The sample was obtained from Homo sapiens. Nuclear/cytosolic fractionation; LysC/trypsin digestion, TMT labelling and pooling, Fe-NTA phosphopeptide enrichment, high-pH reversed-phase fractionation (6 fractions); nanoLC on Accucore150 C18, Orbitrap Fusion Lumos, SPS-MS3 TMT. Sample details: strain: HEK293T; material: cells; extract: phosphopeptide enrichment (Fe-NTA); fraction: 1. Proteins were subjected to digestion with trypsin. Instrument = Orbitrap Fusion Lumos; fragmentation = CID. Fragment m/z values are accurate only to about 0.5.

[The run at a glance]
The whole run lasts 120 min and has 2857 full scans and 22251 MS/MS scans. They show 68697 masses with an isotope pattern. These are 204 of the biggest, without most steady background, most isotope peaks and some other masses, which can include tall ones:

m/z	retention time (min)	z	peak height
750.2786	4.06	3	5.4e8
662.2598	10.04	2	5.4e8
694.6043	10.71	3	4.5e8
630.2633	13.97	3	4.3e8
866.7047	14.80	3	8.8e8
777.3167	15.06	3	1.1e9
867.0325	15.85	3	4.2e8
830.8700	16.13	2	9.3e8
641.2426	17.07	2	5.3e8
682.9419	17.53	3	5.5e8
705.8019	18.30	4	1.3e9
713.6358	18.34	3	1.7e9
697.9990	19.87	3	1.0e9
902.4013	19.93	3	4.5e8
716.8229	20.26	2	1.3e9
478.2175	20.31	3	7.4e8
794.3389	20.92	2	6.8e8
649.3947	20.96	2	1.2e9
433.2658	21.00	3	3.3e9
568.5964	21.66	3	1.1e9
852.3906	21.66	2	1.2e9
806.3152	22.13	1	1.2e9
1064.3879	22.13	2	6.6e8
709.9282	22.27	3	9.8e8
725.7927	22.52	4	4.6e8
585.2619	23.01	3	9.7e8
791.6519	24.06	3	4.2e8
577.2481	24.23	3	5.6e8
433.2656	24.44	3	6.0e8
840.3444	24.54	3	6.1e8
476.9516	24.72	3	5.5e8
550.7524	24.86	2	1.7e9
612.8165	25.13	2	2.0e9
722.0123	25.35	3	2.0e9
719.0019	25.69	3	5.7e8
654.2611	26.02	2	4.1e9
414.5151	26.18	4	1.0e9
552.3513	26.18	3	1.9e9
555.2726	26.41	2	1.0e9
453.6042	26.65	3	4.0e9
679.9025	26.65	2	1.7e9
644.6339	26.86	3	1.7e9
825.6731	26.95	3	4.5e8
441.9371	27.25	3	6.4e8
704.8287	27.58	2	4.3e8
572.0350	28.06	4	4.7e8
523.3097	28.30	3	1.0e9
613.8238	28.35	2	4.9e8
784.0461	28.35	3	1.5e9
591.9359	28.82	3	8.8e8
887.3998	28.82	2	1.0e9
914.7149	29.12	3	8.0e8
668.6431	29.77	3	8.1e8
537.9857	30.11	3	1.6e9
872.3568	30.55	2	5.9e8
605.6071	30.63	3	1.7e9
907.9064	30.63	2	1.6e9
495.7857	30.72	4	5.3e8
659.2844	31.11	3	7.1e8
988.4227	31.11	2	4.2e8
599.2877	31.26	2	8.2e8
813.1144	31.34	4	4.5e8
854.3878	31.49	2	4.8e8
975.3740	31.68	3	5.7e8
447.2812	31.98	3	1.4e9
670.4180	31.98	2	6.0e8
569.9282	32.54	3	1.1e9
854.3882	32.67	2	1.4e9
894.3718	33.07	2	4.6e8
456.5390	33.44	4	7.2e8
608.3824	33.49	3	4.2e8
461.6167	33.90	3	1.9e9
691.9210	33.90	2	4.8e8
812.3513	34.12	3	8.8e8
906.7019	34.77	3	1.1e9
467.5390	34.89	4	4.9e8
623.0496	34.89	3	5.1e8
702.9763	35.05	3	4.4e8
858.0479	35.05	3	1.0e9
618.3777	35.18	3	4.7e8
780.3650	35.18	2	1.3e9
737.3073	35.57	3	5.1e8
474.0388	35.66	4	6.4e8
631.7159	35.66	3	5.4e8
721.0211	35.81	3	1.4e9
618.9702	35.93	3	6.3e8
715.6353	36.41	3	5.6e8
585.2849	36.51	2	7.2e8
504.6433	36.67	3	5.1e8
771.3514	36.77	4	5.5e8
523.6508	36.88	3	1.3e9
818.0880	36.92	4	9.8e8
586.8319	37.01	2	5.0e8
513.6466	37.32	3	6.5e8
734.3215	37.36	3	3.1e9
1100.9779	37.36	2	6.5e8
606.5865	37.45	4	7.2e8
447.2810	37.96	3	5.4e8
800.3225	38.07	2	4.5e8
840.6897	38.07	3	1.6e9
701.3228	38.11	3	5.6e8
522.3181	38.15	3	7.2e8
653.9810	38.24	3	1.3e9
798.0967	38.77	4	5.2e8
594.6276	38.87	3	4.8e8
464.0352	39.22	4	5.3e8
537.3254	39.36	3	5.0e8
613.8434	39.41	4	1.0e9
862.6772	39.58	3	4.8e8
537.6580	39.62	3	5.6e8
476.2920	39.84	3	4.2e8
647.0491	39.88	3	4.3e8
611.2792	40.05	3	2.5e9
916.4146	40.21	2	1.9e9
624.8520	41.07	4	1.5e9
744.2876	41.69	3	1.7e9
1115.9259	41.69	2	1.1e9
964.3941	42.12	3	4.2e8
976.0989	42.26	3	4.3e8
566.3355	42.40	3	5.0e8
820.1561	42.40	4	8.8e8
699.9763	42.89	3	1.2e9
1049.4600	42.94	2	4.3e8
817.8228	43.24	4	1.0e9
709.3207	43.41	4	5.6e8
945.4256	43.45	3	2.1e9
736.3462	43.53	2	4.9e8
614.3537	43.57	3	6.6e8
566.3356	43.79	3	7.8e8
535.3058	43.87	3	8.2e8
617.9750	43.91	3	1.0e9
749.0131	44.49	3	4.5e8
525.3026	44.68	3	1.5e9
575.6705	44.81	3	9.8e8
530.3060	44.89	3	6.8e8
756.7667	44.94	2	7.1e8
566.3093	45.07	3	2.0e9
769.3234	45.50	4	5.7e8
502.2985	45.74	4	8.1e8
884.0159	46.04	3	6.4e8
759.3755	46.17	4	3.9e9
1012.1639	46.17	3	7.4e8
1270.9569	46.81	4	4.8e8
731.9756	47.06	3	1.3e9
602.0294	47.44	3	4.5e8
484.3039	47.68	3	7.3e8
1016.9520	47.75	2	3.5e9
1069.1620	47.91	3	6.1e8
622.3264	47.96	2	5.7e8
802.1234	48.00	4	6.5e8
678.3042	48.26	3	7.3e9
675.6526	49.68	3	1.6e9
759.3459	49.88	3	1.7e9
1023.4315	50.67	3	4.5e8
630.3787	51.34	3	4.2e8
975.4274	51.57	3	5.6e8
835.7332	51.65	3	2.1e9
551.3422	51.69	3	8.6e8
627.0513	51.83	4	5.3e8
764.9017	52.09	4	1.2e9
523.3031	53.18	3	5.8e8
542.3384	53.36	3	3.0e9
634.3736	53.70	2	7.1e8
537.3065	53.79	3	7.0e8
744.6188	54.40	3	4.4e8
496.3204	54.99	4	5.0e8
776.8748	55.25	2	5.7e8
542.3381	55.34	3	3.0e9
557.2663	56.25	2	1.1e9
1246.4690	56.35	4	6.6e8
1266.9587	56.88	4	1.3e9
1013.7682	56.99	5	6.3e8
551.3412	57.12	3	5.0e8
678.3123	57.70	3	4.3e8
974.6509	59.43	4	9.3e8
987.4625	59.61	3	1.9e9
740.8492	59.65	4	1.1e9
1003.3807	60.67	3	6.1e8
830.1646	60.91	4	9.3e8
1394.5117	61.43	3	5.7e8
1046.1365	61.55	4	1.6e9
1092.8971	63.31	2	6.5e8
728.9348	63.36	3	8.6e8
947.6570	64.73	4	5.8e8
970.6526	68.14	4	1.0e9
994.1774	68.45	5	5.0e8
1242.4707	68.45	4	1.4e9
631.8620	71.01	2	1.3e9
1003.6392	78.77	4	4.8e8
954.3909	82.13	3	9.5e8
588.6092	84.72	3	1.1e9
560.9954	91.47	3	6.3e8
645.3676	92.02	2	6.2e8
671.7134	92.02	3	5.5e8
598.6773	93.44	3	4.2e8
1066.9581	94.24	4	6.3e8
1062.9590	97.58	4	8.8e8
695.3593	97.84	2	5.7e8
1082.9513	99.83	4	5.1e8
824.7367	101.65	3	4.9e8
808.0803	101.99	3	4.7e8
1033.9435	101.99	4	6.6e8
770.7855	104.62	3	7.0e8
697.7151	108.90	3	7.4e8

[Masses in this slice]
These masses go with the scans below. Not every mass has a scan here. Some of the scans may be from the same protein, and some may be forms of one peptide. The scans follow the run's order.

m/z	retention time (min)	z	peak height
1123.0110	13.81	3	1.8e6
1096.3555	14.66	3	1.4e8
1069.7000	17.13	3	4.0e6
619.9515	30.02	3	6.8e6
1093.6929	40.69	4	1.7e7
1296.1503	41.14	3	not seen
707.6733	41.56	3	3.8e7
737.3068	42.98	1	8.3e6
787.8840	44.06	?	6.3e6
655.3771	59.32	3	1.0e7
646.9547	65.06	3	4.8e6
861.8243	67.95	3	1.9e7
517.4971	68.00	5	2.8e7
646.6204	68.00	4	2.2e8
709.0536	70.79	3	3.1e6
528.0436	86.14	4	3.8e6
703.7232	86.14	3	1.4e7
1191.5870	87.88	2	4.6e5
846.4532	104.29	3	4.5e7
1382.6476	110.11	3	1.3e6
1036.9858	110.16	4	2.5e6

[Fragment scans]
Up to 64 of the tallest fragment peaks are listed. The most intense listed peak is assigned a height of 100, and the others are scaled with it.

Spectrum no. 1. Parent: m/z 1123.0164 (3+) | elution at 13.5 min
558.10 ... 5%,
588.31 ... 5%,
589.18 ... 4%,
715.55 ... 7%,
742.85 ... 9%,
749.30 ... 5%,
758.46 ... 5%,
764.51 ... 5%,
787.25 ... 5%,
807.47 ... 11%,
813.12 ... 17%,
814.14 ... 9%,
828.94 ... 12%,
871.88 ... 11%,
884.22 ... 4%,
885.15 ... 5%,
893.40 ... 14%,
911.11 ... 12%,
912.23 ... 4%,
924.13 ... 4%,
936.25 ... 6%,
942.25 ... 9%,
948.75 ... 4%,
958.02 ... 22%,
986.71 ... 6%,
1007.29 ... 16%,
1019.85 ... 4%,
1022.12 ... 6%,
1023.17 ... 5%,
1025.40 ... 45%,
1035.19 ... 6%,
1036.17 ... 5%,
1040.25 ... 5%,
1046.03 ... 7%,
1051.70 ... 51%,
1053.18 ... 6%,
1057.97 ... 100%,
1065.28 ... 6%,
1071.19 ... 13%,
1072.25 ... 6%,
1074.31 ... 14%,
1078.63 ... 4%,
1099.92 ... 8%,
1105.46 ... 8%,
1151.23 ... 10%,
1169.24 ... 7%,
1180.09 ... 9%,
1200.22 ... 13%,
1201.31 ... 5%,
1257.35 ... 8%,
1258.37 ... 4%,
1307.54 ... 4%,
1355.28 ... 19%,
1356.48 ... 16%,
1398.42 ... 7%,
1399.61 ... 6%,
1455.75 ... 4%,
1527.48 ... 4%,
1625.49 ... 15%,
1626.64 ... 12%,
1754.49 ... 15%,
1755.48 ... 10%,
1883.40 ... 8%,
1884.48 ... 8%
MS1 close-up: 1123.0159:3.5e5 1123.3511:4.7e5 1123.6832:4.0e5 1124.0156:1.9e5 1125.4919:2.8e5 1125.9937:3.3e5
Possible identities:
* (tmt)-EDDS(ph)EGEES(ph)EEEEEGEEEGS(ph)ESES(ph)R (confidence 45%)
* (tmt)-EDDS(ph)EGEES(ph)EEEEEGEEEGS(ph)ES(ph)ESR (confidence 30%)
* (tmt)-EDDS(ph)EGEES(ph)EEEEEGEEEGSES(ph)ES(ph)R (confidence 10%)
Source protein: SWI/SNF-related matrix-associated actin-dependent regulator of chromatin subfamily A member 4 (SMARCA4, P51532)
Fragment annotation (top candidate):
558.10	y4
742.85	y12++
758.46	y13-H3PO4++
787.25	b5-H3PO4
807.47	y13++
813.12	y7-H3PO4 or b11++
828.94	b12-H3PO4++
871.88	y14++
885.15	b5
893.40	b13-H3PO4++
911.11	y7
912.23	y7 M+1
924.13	b6-H2O
936.25	y15++
958.02	b14-H3PO4++
1007.29	b14++
1022.12	y8-H2O
1040.25	y8
1053.18	b7-H2O
1071.19	b7 or y9-H3PO4
1151.23	y9-H2O
1169.24	y9
1180.09	b18-H3PO4++
1200.22	b8 or y10-H3PO4
1355.28	y11
1455.75	y24-H3PO4++
1527.48	b11-H3PO4
1625.49	b11
1626.64	b11 M+1
1754.49	b12
1755.48	b12 M+1
1883.40	b13
1884.48	b13 M+1

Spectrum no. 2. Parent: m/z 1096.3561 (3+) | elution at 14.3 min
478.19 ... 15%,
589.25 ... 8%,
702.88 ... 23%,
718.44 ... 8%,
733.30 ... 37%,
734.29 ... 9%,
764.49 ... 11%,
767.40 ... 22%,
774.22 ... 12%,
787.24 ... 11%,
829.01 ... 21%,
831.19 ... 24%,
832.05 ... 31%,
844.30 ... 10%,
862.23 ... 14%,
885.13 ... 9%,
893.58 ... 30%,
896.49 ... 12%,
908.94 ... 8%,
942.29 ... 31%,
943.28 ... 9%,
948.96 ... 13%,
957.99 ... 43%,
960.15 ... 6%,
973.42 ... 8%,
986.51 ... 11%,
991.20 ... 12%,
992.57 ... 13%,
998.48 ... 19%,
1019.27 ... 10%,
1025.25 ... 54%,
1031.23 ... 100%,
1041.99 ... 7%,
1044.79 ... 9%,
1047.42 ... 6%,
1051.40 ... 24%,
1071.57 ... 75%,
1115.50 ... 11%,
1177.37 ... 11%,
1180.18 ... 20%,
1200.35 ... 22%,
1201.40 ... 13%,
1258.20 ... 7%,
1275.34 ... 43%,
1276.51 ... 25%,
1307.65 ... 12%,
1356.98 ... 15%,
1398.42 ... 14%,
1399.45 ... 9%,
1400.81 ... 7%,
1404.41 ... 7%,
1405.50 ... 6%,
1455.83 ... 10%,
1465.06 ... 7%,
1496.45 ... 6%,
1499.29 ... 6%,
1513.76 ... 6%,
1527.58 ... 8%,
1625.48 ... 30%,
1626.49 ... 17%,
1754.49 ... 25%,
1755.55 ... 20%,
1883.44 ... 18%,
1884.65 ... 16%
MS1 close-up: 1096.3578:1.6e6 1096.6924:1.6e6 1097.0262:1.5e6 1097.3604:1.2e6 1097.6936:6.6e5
Possible identities:
* (tmt)-EDDS(ph)EGEES(ph)EEEEEGEEEGS(ph)ESESR (confidence 85%)
* (tmt)-EDDS(ph)EGEES(ph)EEEEEGEEEGSES(ph)ESR (confidence 5%)
Source protein: SWI/SNF-related matrix-associated actin-dependent regulator of chromatin subfamily A member 4 (SMARCA4, P51532)
Fragment annotation (top candidate):
478.19	y4
589.25	b3 or y5-H2O
702.88	y12++
718.44	y13-H3PO4++
733.30	y7-H3PO4
734.29	y7-H3PO4 M+1
767.40	y13++
774.22	y6
787.24	b5-H3PO4
829.01	b12-H3PO4++
831.19	y7
832.05	y14++
844.30	b6-H3PO4
862.23	y8-H3PO4
885.13	b5
893.58	b13-H3PO4++
896.49	y15++
942.29	b6 or b13++
957.99	b14-H3PO4++
960.15	y8
973.42	b7-H3PO4
986.51	b15-H3PO4++
1044.79	y17++
1115.50	b17-H3PO4++
1177.37	y11-H3PO4
1180.18	b18-H3PO4++
1200.35	b8
1201.40	b8 M+1
1275.34	y11
1276.51	y11 M+1
1398.42	b10-H3PO4
1399.45	b10-H3PO4 M+1
1404.41	y12
1455.83	y24-H2O++
1465.06	y24++
1496.45	b10
1513.76	b23++
1625.48	b11
1626.49	b11 M+1
1754.49	b12
1755.55	b12 M+1
1883.44	b13

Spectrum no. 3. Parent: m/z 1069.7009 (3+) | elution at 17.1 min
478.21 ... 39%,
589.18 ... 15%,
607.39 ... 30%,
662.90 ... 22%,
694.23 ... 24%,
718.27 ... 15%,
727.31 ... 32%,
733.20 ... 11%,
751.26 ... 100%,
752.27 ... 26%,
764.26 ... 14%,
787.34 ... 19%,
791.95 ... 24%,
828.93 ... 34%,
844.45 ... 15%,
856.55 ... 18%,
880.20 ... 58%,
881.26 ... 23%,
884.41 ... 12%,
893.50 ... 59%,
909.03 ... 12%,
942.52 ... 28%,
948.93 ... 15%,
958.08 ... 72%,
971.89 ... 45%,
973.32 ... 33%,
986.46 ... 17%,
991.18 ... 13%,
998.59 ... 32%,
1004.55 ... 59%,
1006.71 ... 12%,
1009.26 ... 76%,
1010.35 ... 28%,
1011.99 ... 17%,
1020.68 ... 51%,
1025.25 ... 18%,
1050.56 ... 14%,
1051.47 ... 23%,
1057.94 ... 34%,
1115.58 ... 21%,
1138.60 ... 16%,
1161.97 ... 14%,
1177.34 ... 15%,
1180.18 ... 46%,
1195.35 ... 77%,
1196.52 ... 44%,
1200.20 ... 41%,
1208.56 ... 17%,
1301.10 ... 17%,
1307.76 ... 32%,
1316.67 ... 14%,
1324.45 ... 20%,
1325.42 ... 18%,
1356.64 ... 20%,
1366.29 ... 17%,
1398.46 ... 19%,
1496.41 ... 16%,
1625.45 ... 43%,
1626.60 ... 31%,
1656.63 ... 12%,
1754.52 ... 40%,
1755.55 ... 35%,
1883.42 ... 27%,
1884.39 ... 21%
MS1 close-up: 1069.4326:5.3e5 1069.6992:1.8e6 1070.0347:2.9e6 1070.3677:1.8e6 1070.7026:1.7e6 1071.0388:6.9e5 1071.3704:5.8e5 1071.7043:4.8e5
Compared with scan 2, the neutral mass is about 79.97 Da lighter. Recurring here: that scan's b8, b10, b11, b12, b13 and y4. Shifted by that mass: scan 2's y6 to 694.23, y7 to 751.26, y8 to 880.20, y11 to 1195.35, y12 to 1324.45.
Possible identities:
* (tmt)-EDDS(ph)EGEES(ph)EEEEEGEEEGSESESR (confidence 99%)
Source protein: SWI/SNF-related matrix-associated actin-dependent regulator of chromatin subfamily A member 4 (SMARCA4, P51532)
Fragment annotation:
478.21	y4
589.18	b3
607.39	y5
662.90	y12++
694.23	y6
718.27	y13-H2O++
727.31	y13++
733.20	y7-H2O
751.26	y7
752.27	y7 M+1
787.34	b5-H3PO4
791.95	y14++
828.93	b12-H3PO4++
844.45	b6-H3PO4
856.55	y15++
880.20	y8
881.26	y8 M+1
893.50	b13-H3PO4++
942.52	b13++ or b6
958.08	b14-H3PO4++
973.32	b7-H3PO4
986.46	b15-H3PO4++
1004.55	y17++
1006.71	b14++
1009.26	y9
1010.35	y9 M+1
1115.58	b17-H3PO4++
1138.60	y10
1161.97	y20++
1177.34	y11-H2O or y21-H3PO4++
1180.18	b18-H3PO4++
1195.35	y11
1196.52	y11 M+1
1200.20	b8
1208.56	b19-H3PO4++
1301.10	b20++ or y22-H2O++
1316.67	b21-H3PO4++
1324.45	y12
1325.42	y12 M+1
1356.64	b21-H2O++
1398.46	b10-H3PO4
1496.41	b10
1625.45	b11
1626.60	b11 M+1
1656.63	b12-H3PO4
1754.52	b12
1755.55	b12 M+1
1883.42	b13
1884.39	b13 M+1

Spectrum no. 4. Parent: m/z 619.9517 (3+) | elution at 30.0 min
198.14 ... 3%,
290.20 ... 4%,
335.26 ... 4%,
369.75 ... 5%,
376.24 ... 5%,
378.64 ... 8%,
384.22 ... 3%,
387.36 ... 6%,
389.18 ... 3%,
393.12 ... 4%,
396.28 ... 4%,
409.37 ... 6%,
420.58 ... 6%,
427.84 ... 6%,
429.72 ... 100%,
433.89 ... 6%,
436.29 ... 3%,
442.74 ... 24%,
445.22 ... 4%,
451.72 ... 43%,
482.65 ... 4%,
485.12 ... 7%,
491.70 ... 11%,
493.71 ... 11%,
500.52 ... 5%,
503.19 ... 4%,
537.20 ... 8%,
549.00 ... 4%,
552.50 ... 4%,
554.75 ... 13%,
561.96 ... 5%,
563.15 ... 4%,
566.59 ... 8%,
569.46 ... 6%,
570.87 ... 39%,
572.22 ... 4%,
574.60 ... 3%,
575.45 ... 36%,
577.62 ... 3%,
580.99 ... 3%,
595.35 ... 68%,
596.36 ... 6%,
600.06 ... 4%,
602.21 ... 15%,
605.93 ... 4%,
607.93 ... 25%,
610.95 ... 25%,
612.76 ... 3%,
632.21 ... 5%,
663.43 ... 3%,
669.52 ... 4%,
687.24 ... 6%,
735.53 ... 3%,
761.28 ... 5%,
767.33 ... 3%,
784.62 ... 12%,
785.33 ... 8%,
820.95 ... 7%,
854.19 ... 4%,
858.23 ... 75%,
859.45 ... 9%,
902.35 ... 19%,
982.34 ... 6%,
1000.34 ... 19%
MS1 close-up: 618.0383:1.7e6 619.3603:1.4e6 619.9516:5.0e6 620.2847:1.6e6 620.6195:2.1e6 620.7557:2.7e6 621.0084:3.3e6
Possible identities:
* (tmt)-TVS(ph)TSSQPEENVDR (confidence 70%)
* (tmt)-T(ph)VSTSSQPEENVDR (confidence 10%)
* (tmt)-TVST(ph)SSQPEENVDR (confidence 10%)
* (tmt)-TVSTS(ph)SQPEENVDR (confidence 5%)
Source protein: Tyrosine-protein kinase ABL2 (ABL2, P42684)
Fragment annotation (top candidate):
290.20	y2
389.18	y3
429.72	y7++
451.72	b7-H3PO4++
491.70	b7-H2O++
493.71	y8++
503.19	y4
537.20	y9++
632.21	y5
687.24	b5-H3PO4
761.28	y6
767.33	b5-H2O
784.62	b12++
785.33	b5
858.23	y7
902.35	b7-H3PO4
1000.34	b7

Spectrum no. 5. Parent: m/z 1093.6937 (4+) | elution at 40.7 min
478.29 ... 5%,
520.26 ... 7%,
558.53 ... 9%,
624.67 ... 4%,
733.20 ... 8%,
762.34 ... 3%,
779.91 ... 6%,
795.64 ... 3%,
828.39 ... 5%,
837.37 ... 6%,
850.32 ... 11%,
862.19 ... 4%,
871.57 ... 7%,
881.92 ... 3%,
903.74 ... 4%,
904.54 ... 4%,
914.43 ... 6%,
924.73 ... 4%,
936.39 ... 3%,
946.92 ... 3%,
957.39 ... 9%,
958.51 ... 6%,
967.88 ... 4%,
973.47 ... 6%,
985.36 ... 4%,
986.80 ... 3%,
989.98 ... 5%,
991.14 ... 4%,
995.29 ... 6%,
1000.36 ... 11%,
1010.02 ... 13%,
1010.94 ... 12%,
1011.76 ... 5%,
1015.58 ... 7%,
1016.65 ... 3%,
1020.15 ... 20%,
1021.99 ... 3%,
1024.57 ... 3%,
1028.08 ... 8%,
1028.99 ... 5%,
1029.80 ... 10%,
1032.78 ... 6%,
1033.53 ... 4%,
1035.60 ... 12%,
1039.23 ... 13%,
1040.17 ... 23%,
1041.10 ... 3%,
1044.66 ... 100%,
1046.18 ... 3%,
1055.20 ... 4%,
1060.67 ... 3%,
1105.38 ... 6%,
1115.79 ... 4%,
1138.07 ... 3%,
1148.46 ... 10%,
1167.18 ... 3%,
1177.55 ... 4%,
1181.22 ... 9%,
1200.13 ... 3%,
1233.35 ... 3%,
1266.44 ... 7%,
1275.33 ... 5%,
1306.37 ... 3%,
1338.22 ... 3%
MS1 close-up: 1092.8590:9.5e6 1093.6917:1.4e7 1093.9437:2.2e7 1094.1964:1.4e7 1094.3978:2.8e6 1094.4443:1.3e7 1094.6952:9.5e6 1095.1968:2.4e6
Compared with scan 2, the neutral mass is about 1084.70 Da heavier. Shared peaks include that scan's y4, y11 and y17++.
Possible identities:
* (tmt)-QK(tmt)IEK(tmt)EDDS(ph)EGEES(ph)EEEEEGEEEGS(ph)ESESR (confidence 55%)
* (tmt)-QK(tmt)IEK(tmt)EDDS(ph)EGEES(ph)EEEEEGEEEGSESES(ph)R (confidence 20%)
* (tmt)-QK(tmt)IEK(tmt)EDDS(ph)EGEES(ph)EEEEEGEEEGSES(ph)ESR (confidence 20%)
Source protein: SWI/SNF-related matrix-associated actin-dependent regulator of chromatin subfamily A member 4 (SMARCA4, P51532)
Fragment annotation (top candidate):
478.29	y4
733.20	y7-H3PO4
957.39	b4 or b18-H3PO4+++
1029.80	b12-H3PO4++
1035.60	y17-H2O++
1044.66	y17++
1181.22	b23+++
1275.33	y11

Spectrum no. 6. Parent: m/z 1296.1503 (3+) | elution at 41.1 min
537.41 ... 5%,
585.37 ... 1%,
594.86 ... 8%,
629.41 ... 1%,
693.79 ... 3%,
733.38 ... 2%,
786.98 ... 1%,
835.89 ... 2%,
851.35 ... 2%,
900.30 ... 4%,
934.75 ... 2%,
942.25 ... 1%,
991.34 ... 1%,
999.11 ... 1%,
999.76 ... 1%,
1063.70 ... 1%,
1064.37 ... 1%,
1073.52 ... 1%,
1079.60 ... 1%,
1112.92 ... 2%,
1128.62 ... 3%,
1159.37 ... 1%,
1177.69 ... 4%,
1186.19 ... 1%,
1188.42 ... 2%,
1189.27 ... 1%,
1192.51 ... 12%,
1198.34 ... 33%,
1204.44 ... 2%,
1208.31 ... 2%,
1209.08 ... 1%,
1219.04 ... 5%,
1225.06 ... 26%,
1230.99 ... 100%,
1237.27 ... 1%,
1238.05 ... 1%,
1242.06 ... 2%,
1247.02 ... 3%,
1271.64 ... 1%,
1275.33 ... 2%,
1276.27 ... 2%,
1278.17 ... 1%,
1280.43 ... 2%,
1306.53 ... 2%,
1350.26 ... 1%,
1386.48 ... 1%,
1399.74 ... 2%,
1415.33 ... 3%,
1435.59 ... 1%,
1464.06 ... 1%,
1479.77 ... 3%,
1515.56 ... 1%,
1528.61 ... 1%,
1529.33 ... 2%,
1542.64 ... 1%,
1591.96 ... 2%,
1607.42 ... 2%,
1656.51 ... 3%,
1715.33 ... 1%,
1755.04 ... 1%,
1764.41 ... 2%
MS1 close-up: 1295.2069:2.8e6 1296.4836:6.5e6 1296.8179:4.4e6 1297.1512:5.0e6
Possible identities:
* (tmt)-IEK(tmt)EDDS(ph)EGEES(ph)EEEEEGEEEGS(ph)ESESR (confidence 35%)
* (tmt)-IEK(tmt)EDDS(ph)EGEES(ph)EEEEEGEEEGSES(ph)ESR (confidence 35%)
* (tmt)-IEK(tmt)EDDS(ph)EGEES(ph)EEEEEGEEEGSESES(ph)R (confidence 25%)
Source protein: SWI/SNF-related matrix-associated actin-dependent regulator of chromatin subfamily A member 4 (SMARCA4, P51532)
Fragment annotation (top candidate):
537.41	b5++
594.86	b6++
693.79	b8-H3PO4++
733.38	y7-H3PO4
851.35	b11-H3PO4++
900.30	b11++
934.75	b12-H3PO4++
1112.92	b14++
1128.62	b15-H3PO4++
1192.51	b16-H3PO4++ or y20-H2O++
1275.33	y11
1276.27	y11 M+1
1415.33	b20-H3PO4++
1479.77	b21-H3PO4++
1656.51	b24-H3PO4++

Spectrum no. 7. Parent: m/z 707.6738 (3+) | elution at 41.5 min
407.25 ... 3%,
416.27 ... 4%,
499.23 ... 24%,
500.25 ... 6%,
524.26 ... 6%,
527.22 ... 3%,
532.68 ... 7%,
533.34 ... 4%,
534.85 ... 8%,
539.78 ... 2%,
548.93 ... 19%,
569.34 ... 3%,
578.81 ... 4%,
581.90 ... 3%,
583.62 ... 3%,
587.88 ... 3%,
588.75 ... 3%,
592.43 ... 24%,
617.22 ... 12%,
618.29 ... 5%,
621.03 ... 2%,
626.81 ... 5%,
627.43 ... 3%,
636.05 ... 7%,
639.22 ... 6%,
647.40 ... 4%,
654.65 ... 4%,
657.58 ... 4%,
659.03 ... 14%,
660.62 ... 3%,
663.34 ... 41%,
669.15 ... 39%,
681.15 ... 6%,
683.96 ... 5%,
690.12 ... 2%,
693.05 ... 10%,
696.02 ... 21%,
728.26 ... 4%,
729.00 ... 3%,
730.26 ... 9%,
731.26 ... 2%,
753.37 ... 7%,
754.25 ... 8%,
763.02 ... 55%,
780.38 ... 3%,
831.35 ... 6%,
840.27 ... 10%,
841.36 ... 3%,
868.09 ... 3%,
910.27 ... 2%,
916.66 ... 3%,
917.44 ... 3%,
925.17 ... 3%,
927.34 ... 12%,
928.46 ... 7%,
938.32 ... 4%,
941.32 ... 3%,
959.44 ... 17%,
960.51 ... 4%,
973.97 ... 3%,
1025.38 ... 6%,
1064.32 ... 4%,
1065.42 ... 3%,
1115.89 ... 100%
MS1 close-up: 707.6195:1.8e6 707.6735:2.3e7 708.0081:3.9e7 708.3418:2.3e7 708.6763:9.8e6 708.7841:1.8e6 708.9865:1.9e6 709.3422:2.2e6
Possible identities:
* (tmt)-AGAGMITQHSSNAS(ph)PINR (confidence 90%)
* (tmt)-AGAGMITQHSS(ph)NASPINR (confidence 5%)
Source protein: SAFB-like transcription modulator (SLTM, Q9NWH9)
Fragment annotation (top candidate):
499.23	y4
500.25	y4 M+1
532.68	y10-H3PO4++
548.93	b9++
592.43	b10++
617.22	b5
618.29	b5 M+1
639.22	y6-H3PO4
693.05	b12++
696.02	y12++
728.26	b13++
730.26	b6
731.26	b6 M+1
753.37	y7-H3PO4
763.02	b14-H3PO4++
831.35	b7
840.27	y8-H3PO4
841.36	y8-H3PO4 M+1
868.09	b16-H3PO4++
927.34	y9-H3PO4
928.46	y9-H3PO4 M+1
938.32	y8
959.44	b8
960.51	b8 M+1
973.97	b17++
1025.38	y9

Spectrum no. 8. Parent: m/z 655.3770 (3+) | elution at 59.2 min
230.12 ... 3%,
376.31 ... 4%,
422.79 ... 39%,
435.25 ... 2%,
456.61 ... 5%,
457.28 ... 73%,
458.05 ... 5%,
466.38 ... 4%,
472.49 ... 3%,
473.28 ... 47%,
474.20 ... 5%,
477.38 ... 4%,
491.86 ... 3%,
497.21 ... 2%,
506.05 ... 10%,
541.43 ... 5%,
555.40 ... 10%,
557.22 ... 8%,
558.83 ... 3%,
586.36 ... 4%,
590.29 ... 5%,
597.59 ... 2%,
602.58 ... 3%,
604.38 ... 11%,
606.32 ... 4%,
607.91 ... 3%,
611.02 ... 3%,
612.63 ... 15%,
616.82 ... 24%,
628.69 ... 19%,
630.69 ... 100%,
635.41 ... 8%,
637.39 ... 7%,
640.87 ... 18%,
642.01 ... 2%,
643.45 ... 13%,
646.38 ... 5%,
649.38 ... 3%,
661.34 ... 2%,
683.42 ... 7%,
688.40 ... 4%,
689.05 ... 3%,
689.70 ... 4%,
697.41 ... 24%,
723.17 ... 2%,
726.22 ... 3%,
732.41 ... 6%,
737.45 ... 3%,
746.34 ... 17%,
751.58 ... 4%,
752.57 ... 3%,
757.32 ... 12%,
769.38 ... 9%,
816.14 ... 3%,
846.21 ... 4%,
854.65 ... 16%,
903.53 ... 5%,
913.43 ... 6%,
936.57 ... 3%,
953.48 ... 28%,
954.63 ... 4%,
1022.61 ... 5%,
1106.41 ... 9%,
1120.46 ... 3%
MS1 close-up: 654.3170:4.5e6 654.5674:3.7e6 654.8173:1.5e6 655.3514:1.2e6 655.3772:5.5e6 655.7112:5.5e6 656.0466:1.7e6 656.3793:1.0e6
Possible identities:
* (tmt)-AK(tmt)ADS(ph)PVNGLPK(tmt) (confidence 99%)
Source protein: Cyclin-L2 (CCNL2, Q96S94)
Fragment annotation:
376.31	y1
422.79	b4++
457.28	b5-H3PO4++
473.28	y2
474.20	y2 M+1
477.38	y7++
506.05	b6-H3PO4++ or b5++
586.36	y3
604.38	b7++
612.63	b8-H3PO4++
630.69	a2
640.87	b9-H3PO4++
643.45	y4
661.34	b8++
697.41	b10-H3PO4++
746.34	b10++ or b11-H3PO4++
757.32	y5
913.43	b5-H3PO4
953.48	y7
954.63	y7 M+1
1022.61	y8-H3PO4
1120.46	y8

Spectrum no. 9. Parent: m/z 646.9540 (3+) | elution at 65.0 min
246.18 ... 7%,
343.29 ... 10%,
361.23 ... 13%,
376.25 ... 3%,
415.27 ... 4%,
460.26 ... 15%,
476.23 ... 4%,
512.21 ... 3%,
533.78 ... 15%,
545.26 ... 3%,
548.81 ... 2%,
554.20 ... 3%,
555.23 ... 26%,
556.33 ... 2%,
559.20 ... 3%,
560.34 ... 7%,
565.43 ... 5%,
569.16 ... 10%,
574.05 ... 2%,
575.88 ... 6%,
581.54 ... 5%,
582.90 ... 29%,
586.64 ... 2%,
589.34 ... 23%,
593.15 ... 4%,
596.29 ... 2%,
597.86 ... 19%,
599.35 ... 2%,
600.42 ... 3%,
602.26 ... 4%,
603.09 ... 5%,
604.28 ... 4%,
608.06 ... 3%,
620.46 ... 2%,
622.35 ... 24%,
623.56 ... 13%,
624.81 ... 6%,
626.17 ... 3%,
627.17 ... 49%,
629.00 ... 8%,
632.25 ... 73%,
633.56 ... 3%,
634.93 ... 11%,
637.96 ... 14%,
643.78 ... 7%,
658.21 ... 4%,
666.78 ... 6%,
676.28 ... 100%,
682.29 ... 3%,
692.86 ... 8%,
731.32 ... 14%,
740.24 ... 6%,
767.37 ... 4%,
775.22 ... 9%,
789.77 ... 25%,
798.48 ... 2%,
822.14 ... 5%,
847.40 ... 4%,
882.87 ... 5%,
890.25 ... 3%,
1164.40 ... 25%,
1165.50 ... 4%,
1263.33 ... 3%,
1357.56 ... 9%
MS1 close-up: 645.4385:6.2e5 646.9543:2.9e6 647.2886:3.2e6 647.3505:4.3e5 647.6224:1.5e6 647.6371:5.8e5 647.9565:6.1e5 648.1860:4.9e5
Possible identities:
* (tmt)-IPDPDS(ph)DDVSEVDAR (confidence 99%)
Source protein: SWI/SNF-related matrix-associated actin-dependent regulator of chromatin subfamily A member 4 (SMARCA4, P51532)
Fragment annotation:
246.18	y2
343.29	b1
361.23	y3
460.26	y4
476.23	b7-H3PO4++
533.78	b8-H3PO4++
555.23	b3
556.33	b3 M+1
582.90	b8++
586.64	y10++
589.34	y5
627.17	b10-H3PO4++
632.25	b9++
643.78	y12-H3PO4++
658.21	y6-H2O
666.78	b10-H2O++
676.28	y6
692.86	y12++
731.32	b11-H2O++
767.37	b5
775.22	y7
789.77	b12++ or y14-H2O++
798.48	b13-H3PO4++
847.40	b13++
882.87	b14++
1164.40	b8

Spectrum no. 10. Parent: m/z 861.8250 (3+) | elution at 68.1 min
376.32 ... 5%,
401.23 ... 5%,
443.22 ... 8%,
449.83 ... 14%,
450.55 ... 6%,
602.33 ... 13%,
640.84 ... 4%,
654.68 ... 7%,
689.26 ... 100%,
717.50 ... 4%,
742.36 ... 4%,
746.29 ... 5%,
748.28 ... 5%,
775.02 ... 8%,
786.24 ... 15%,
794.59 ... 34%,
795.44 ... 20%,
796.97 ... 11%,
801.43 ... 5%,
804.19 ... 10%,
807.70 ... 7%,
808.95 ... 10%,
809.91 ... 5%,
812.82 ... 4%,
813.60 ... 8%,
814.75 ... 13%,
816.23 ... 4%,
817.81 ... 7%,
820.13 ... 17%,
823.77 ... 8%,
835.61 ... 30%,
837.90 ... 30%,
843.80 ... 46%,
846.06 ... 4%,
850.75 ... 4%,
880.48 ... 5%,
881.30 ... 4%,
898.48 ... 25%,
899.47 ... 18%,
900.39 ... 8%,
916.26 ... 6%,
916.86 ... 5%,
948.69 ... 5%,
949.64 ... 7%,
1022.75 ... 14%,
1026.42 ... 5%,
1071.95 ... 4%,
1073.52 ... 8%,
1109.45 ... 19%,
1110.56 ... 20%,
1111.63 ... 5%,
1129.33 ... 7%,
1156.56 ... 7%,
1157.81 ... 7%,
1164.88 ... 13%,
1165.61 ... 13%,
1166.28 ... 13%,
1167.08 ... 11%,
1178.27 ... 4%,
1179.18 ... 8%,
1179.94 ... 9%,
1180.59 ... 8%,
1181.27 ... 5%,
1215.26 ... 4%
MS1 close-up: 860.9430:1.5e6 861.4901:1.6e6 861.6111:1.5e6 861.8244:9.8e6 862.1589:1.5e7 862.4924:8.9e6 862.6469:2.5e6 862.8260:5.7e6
Possible identities:
* (tmt)-GRPPAEK(tmt)LS(ph)PNPPNLTK(tmt) (confidence 99%)
Source protein: SWI/SNF-related matrix-associated actin-dependent regulator of chromatin subfamily A member 4 (SMARCA4, P51532)
Fragment annotation:
376.32	y1
443.22	b2
449.83	y6++
689.26	b9-H3PO4++
786.24	b10++
794.59	b11-H3PO4++
801.43	y5
843.80	b11++
880.48	y6-H2O
898.48	y6
899.47	y6 M+1
948.69	b14-H3PO4++
1022.75	y14++
1109.45	y8

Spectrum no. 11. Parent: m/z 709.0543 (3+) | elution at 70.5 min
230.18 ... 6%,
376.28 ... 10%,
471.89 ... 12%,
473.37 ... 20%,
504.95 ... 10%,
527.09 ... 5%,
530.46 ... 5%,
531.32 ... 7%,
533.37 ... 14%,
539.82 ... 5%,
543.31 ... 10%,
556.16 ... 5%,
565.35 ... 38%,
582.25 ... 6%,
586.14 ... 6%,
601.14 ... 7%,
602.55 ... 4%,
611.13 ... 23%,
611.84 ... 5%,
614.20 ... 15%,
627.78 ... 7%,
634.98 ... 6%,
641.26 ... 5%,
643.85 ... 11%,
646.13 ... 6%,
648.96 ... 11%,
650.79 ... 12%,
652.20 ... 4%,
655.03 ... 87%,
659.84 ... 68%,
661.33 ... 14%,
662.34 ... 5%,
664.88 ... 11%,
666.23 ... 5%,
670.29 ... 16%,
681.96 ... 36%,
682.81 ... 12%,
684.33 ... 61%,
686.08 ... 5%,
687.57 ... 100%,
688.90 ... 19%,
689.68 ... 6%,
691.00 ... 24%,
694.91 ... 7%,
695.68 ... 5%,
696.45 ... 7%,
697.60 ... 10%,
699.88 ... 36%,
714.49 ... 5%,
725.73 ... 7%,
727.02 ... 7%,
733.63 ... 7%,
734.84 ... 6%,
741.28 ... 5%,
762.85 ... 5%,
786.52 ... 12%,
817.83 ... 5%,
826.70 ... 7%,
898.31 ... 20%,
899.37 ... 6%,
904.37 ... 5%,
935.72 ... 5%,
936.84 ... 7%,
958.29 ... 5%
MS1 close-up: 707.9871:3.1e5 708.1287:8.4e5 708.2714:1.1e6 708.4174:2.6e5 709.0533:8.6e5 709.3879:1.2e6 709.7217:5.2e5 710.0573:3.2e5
Possible identities:
* (tmt)-TM(ox)LLLSRS(ph)PEAQPK(tmt) (confidence 98%)
Source protein: Double-stranded RNA-specific adenosine deaminase (ADAR, P55265)
Fragment annotation:
376.28	y1
473.37	y2
533.37	y7++
565.35	b8-H3PO4++
611.13	y8++
614.20	b9-H3PO4++ or b8++
655.03	y9++
762.85	b11++
826.70	b13-H3PO4++
898.31	y13++ or y6

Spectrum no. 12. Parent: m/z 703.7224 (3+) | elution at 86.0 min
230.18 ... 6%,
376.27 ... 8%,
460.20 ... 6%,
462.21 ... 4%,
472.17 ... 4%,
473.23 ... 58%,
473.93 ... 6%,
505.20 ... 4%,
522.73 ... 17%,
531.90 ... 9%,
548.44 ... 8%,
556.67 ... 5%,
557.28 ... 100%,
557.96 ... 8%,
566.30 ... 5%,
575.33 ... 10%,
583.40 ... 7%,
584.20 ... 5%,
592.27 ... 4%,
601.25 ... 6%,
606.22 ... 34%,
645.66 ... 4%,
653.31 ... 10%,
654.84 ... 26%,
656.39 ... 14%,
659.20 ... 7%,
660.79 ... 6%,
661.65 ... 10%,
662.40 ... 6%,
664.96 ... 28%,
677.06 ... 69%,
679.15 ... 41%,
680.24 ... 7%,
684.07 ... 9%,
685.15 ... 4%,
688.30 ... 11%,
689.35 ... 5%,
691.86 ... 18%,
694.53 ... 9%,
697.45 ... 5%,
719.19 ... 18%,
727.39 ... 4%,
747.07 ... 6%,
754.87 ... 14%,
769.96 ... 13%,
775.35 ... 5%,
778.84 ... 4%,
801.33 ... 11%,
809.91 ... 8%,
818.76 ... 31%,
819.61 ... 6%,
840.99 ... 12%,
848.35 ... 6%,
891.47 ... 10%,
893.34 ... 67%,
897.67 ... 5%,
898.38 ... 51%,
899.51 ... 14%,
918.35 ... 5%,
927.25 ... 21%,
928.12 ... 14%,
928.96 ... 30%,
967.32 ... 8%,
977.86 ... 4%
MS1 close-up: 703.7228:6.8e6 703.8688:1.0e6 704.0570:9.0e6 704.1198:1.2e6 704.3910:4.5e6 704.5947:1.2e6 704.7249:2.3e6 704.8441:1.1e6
Compared with scan 11, the neutral mass is about 16.00 Da lighter. Recurring here: scan 11's y1 and y2. Moved by the same mass, divided by the ion's charge: that scan's b11++ to 754.87.
Possible identities:
* (tmt)-TMLLLSRS(ph)PEAQPK(tmt) (confidence 98%)
Source protein: Double-stranded RNA-specific adenosine deaminase (ADAR, P55265)
Fragment annotation:
376.27	y1
462.21	b2
473.23	y2
522.73	b7++
557.28	b8-H3PO4++
575.33	b3
601.25	y3
606.22	b8++
654.84	y9++ or b9++
688.30	b4
689.35	b4 M+1
754.87	b11++
769.96	b12-H3PO4++
775.35	y12-H3PO4++
801.33	y5
809.91	b12-H2O++
818.76	b12++
840.99	y13-H3PO4++
898.38	y6
899.51	y6 M+1

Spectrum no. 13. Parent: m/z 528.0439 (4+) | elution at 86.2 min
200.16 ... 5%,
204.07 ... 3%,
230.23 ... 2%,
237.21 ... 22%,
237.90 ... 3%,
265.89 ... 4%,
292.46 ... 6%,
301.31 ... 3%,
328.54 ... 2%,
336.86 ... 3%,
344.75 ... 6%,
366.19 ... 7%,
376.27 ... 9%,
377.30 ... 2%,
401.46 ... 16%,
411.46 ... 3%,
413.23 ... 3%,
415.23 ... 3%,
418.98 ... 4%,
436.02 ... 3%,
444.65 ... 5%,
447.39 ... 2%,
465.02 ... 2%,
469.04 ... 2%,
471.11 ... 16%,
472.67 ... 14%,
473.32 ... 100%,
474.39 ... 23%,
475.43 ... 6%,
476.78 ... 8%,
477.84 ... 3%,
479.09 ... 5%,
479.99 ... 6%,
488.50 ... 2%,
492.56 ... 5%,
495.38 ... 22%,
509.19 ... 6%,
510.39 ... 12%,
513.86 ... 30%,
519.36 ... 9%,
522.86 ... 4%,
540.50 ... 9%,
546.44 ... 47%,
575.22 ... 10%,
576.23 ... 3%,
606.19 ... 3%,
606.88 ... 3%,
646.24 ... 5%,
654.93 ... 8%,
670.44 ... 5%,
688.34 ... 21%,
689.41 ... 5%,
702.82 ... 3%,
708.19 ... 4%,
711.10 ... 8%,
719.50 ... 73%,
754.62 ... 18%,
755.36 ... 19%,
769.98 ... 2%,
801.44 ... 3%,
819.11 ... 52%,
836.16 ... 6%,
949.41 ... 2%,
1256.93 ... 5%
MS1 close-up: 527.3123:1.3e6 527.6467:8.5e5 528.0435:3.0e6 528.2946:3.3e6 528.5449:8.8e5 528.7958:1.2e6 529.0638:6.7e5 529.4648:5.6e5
Same neutral mass as scan 12, at another charge and at about the same time. The peaks in common include that scan's b3, b4, b7++, b11++, b12++, y1 and y2.
Possible identities:
* (tmt)-TMLLLSRS(ph)PEAQPK(tmt) (confidence 80%)
* (tmt)-TMLLLS(ph)RSPEAQPK(tmt) (confidence 15%)
Source protein: Double-stranded RNA-specific adenosine deaminase (ADAR, P55265)
Fragment annotation (top candidate):
237.21	y2++
301.31	y3++
336.86	y4++
376.27	y1
377.30	y1 M+1
401.46	y5++ or b5++
473.32	y2
474.39	y2 M+1
513.86	b7-H2O++
522.86	b7++
575.22	b3
576.23	b3 M+1
654.93	y9++ or b9++
688.34	b4
689.41	b4 M+1
719.50	b10++
755.36	b11++
769.98	b12-H3PO4++
819.11	b12++

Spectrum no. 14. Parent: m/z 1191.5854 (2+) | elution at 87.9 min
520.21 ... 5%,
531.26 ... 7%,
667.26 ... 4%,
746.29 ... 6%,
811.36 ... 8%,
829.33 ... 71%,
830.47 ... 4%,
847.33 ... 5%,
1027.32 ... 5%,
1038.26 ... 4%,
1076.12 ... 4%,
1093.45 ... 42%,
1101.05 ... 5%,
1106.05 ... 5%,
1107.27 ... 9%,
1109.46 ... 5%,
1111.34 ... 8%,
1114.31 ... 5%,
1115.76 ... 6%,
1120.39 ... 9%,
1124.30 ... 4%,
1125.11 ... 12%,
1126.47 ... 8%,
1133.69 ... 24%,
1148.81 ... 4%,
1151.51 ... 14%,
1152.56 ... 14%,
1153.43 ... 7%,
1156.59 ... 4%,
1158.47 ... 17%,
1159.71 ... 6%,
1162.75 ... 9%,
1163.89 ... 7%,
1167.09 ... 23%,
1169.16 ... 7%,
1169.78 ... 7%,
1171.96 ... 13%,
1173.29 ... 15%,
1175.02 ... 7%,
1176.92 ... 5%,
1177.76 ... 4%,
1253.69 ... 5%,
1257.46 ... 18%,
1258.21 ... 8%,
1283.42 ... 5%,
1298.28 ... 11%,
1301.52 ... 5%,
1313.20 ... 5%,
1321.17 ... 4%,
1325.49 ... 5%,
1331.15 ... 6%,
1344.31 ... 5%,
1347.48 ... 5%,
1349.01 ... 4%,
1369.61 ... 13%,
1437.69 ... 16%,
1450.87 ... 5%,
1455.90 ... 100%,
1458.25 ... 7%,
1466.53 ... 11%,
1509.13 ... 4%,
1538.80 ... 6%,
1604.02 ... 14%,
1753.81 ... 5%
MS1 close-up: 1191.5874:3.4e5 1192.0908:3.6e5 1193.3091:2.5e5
Possible identities:
* (tmt)-TAESQTPT(ph)PSATSFFSGK(tmt) (confidence 65%)
* (tmt)-TAESQT(ph)PTPSATSFFSGK(tmt) (confidence 10%)
* (tmt)-TAESQTPTPSATS(ph)FFSGK(tmt) (confidence 10%)
Source protein: Double-stranded RNA-specific adenosine deaminase (ADAR, P55265)
Fragment annotation (top candidate):
520.21	y3
531.26	b3
667.26	y4
746.29	b5
829.33	b6-H2O
830.47	b6-H2O M+1
847.33	b6
1027.32	b8-H3PO4
1107.27	b8-H2O
1124.30	b9-H3PO4
1125.11	b8
1257.46	y10
1437.69	y12-H3PO4
1538.80	y13-H3PO4
1753.81	y15-H3PO4

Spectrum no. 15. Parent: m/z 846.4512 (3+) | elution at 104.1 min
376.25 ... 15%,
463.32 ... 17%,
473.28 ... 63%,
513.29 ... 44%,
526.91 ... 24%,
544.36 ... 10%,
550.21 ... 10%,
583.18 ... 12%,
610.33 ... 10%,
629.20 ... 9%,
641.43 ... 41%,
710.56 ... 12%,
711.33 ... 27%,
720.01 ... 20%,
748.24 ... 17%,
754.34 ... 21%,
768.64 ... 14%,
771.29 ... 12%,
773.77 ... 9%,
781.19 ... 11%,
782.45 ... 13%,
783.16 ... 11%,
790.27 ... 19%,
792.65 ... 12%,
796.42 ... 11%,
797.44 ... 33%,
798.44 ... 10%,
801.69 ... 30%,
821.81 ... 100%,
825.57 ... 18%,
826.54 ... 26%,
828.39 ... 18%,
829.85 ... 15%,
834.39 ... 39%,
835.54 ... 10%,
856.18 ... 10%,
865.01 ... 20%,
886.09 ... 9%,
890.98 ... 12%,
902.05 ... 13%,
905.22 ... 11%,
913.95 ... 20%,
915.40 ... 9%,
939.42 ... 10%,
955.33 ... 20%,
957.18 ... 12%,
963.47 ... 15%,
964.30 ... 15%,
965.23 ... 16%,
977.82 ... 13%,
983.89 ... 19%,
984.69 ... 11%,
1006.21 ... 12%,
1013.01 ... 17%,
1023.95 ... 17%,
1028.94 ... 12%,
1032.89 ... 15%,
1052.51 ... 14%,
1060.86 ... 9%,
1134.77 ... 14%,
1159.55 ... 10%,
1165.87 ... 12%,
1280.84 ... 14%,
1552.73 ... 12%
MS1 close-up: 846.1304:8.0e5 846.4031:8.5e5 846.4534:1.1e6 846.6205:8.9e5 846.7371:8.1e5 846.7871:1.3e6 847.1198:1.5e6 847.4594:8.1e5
Possible identities:
* (tmt)-GLLPGGTQVLDGTSGFS(ph)PAPK(tmt) (confidence 60%)
* (tmt)-GLLPGGTQVLDGTS(ph)GFSPAPK(tmt) (confidence 40%)
Source protein: Cyclin-L2 (CCNL2, Q96S94)
Fragment annotation (top candidate):
376.25	y1
473.28	y2
513.29	b3
544.36	y3
550.21	y8++
610.33	b4
629.20	y10++
641.43	y4
710.56	y5-H3PO4
720.01	b13++
783.16	b15-H2O++
797.44	a7
825.57	b7
955.33	y6
1013.01	y18++
1032.89	b20-H3PO4++ or b19++
1052.51	b9
1159.55	y10-H3PO4
1165.87	b10
1280.84	b11

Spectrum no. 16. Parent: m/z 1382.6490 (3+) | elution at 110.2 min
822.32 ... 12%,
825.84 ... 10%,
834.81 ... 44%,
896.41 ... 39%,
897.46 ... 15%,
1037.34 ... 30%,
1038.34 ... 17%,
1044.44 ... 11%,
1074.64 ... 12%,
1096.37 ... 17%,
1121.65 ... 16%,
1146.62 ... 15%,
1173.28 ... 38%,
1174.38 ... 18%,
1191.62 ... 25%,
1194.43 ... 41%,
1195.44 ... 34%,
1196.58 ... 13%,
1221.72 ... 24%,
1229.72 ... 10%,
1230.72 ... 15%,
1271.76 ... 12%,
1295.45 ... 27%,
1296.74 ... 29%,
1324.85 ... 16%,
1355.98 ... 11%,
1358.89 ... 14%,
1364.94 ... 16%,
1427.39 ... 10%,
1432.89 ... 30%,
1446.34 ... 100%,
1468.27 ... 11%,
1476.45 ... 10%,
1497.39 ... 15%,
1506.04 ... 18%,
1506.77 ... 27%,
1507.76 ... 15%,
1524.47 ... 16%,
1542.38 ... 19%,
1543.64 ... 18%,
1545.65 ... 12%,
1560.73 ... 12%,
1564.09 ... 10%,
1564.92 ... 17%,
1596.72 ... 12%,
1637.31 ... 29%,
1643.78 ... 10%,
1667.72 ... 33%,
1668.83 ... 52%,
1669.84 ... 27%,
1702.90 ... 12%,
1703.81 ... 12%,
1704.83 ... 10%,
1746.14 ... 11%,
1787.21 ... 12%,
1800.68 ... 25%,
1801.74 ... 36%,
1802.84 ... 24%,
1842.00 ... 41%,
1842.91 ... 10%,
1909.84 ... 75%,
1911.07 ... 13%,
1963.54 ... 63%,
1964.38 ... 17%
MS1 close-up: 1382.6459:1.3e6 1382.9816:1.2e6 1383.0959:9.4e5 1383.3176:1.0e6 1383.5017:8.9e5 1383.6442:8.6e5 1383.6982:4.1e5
Possible identities:
* (tmt)-GQYYGGS(ph)LPNVNQIGSGTM(ox)DLPFQTPFQSSGLDTSR picked at isotope +1 (confidence 35%)
* (tmt)-GQYYGGSLPNVNQIGS(ph)GTM(ox)DLPFQTPFQSSGLDTSR picked at isotope +1 (confidence 30%)
* (tmt)-GQYYGGSLPNVNQIGSGT(ph)M(ox)DLPFQTPFQSSGLDTSR picked at isotope +1 (confidence 10%)
Source protein: CREB-regulated transcription coactivator 1 (CRTC1, Q6UUV9), if the peptide is right
Fragment annotation (top candidate):
822.32	y8
834.81	y15++
1037.34	b8-H3PO4
1038.34	b8-H3PO4 M+1
1173.28	y22++
1194.43	y11
1195.44	y11 M+1
1229.72	y23++
1295.45	y12
1427.39	b25-H3PO4++ or b11-H2O
1476.45	b25++
1506.04	y28++
1524.47	b26++
1596.72	y30-H3PO4++
1667.72	y15
1702.90	y32++
1800.68	b14

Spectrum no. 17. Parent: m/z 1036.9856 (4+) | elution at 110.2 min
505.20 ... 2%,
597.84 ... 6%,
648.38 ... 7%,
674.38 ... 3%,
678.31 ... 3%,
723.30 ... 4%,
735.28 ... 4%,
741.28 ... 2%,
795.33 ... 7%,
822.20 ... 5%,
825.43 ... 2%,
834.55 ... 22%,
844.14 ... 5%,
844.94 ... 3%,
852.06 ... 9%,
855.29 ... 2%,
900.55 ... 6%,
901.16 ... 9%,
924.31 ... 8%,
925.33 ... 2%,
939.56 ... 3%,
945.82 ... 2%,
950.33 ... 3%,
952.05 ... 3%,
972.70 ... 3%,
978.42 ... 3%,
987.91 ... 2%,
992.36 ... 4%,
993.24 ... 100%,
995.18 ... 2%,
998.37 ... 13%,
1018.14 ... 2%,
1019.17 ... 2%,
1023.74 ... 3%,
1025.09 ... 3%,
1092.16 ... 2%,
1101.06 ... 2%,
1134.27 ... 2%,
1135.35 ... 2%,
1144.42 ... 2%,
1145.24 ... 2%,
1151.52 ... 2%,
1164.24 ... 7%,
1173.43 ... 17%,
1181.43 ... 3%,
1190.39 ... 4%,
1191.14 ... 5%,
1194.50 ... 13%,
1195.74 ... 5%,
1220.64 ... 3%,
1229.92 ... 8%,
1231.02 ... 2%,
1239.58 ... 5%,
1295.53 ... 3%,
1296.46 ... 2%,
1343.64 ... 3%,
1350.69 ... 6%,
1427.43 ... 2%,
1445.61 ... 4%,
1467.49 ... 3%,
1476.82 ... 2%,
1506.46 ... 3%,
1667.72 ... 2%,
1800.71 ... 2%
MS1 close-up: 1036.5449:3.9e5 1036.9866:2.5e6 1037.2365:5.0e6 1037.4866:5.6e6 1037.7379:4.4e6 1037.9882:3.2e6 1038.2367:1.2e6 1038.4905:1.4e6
Possible identities:
* (tmt)-GQYYGGS(ph)LPNVNQIGSGTM(ox)DLPFQTPFQSSGLDTSR (confidence 90%)
Source protein: CREB-regulated transcription coactivator 1 (CRTC1, Q6UUV9)
Fragment annotation:
597.84	y11++
735.28	y7
741.28	b4
822.20	y8
834.55	y15++
852.06	b14-H3PO4++
855.29	b6
901.16	b14++
924.31	b7-H3PO4
925.33	b7-H3PO4 M+1
950.33	y9
1101.06	y20++
1135.35	b8
1173.43	y22++
1194.50	y11
1229.92	y23++
1295.53	y12
1296.46	y12 M+1
1350.69	y25++
1445.61	b11
1667.72	y15
1800.71	b14

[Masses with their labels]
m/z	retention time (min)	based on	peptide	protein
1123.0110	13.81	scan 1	(tmt)-EDDS(ph)EGEES(ph)EEEEEGEEEGS(ph)ESES(ph)R (site uncertain)	SMARCA4
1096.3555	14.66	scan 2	(tmt)-EDDS(ph)EGEES(ph)EEEEEGEEEGS(ph)ESESR (site uncertain)	SMARCA4
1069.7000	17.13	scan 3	(tmt)-EDDS(ph)EGEES(ph)EEEEEGEEEGSESESR	SMARCA4
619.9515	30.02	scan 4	(tmt)-TVS(ph)TSSQPEENVDR (site uncertain)	ABL2
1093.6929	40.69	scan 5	(tmt)-QK(tmt)IEK(tmt)EDDS(ph)EGEES(ph)EEEEEGEEEGS(ph)ESESR (site uncertain)	SMARCA4
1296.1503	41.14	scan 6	(tmt)-IEK(tmt)EDDS(ph)EGEES(ph)EEEEEGEEEGS(ph)ESESR (site uncertain)	SMARCA4
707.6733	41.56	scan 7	(tmt)-AGAGMITQHSSNAS(ph)PINR (site uncertain)	SLTM
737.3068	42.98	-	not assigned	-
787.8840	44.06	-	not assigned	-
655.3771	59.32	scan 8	(tmt)-AK(tmt)ADS(ph)PVNGLPK(tmt)	CCNL2
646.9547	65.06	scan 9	(tmt)-IPDPDS(ph)DDVSEVDAR	SMARCA4
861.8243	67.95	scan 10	(tmt)-GRPPAEK(tmt)LS(ph)PNPPNLTK(tmt)	SMARCA4
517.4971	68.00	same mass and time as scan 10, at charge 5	(tmt)-GRPPAEK(tmt)LS(ph)PNPPNLTK(tmt)	SMARCA4
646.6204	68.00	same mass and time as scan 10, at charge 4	(tmt)-GRPPAEK(tmt)LS(ph)PNPPNLTK(tmt)	SMARCA4
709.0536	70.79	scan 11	(tmt)-TM(ox)LLLSRS(ph)PEAQPK(tmt)	ADAR
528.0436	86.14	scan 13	(tmt)-TMLLLSRS(ph)PEAQPK(tmt) (site uncertain)	ADAR
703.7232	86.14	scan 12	(tmt)-TMLLLSRS(ph)PEAQPK(tmt)	ADAR
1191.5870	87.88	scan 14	(tmt)-TAESQTPT(ph)PSATSFFSGK(tmt) (site uncertain)	ADAR
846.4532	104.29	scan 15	(tmt)-GLLPGGTQVLDGTSGFS(ph)PAPK(tmt) (site uncertain)	CCNL2
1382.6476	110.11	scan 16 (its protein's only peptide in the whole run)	(tmt)-GQYYGGS(ph)LPNVNQIGSGTM(ox)DLPFQTPFQSSGLDTSR picked at isotope +1 (only a guess)	CRTC1, if the peptide is right (rests on one peptide)
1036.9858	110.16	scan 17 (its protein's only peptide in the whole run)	(tmt)-GQYYGGS(ph)LPNVNQIGSGTM(ox)DLPFQTPFQSSGLDTSR	CRTC1 (rests on one peptide)

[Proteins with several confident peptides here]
- Scans 1, 2, 3, 5, 6, 9 and 10: 5 peptides of SWI/SNF-related matrix-associated actin-dependent regulator of chromatin subfamily A member 4 (SMARCA4, P51532). These scans cover residues 690-704, 1444-1460 and 1562-1591 of its 1647 residues.
- Scans 8 and 15: 2 peptides of Cyclin-L2 (CCNL2, Q96S94). These scans cover residues 314-334 and 365-376 of its 520 residues.
- Scans 11, 12, 13 and 14: 2 peptides of Double-stranded RNA-specific adenosine deaminase (ADAR, P55265). These scans cover residues 596-613 and 818-831 of its 1226 residues.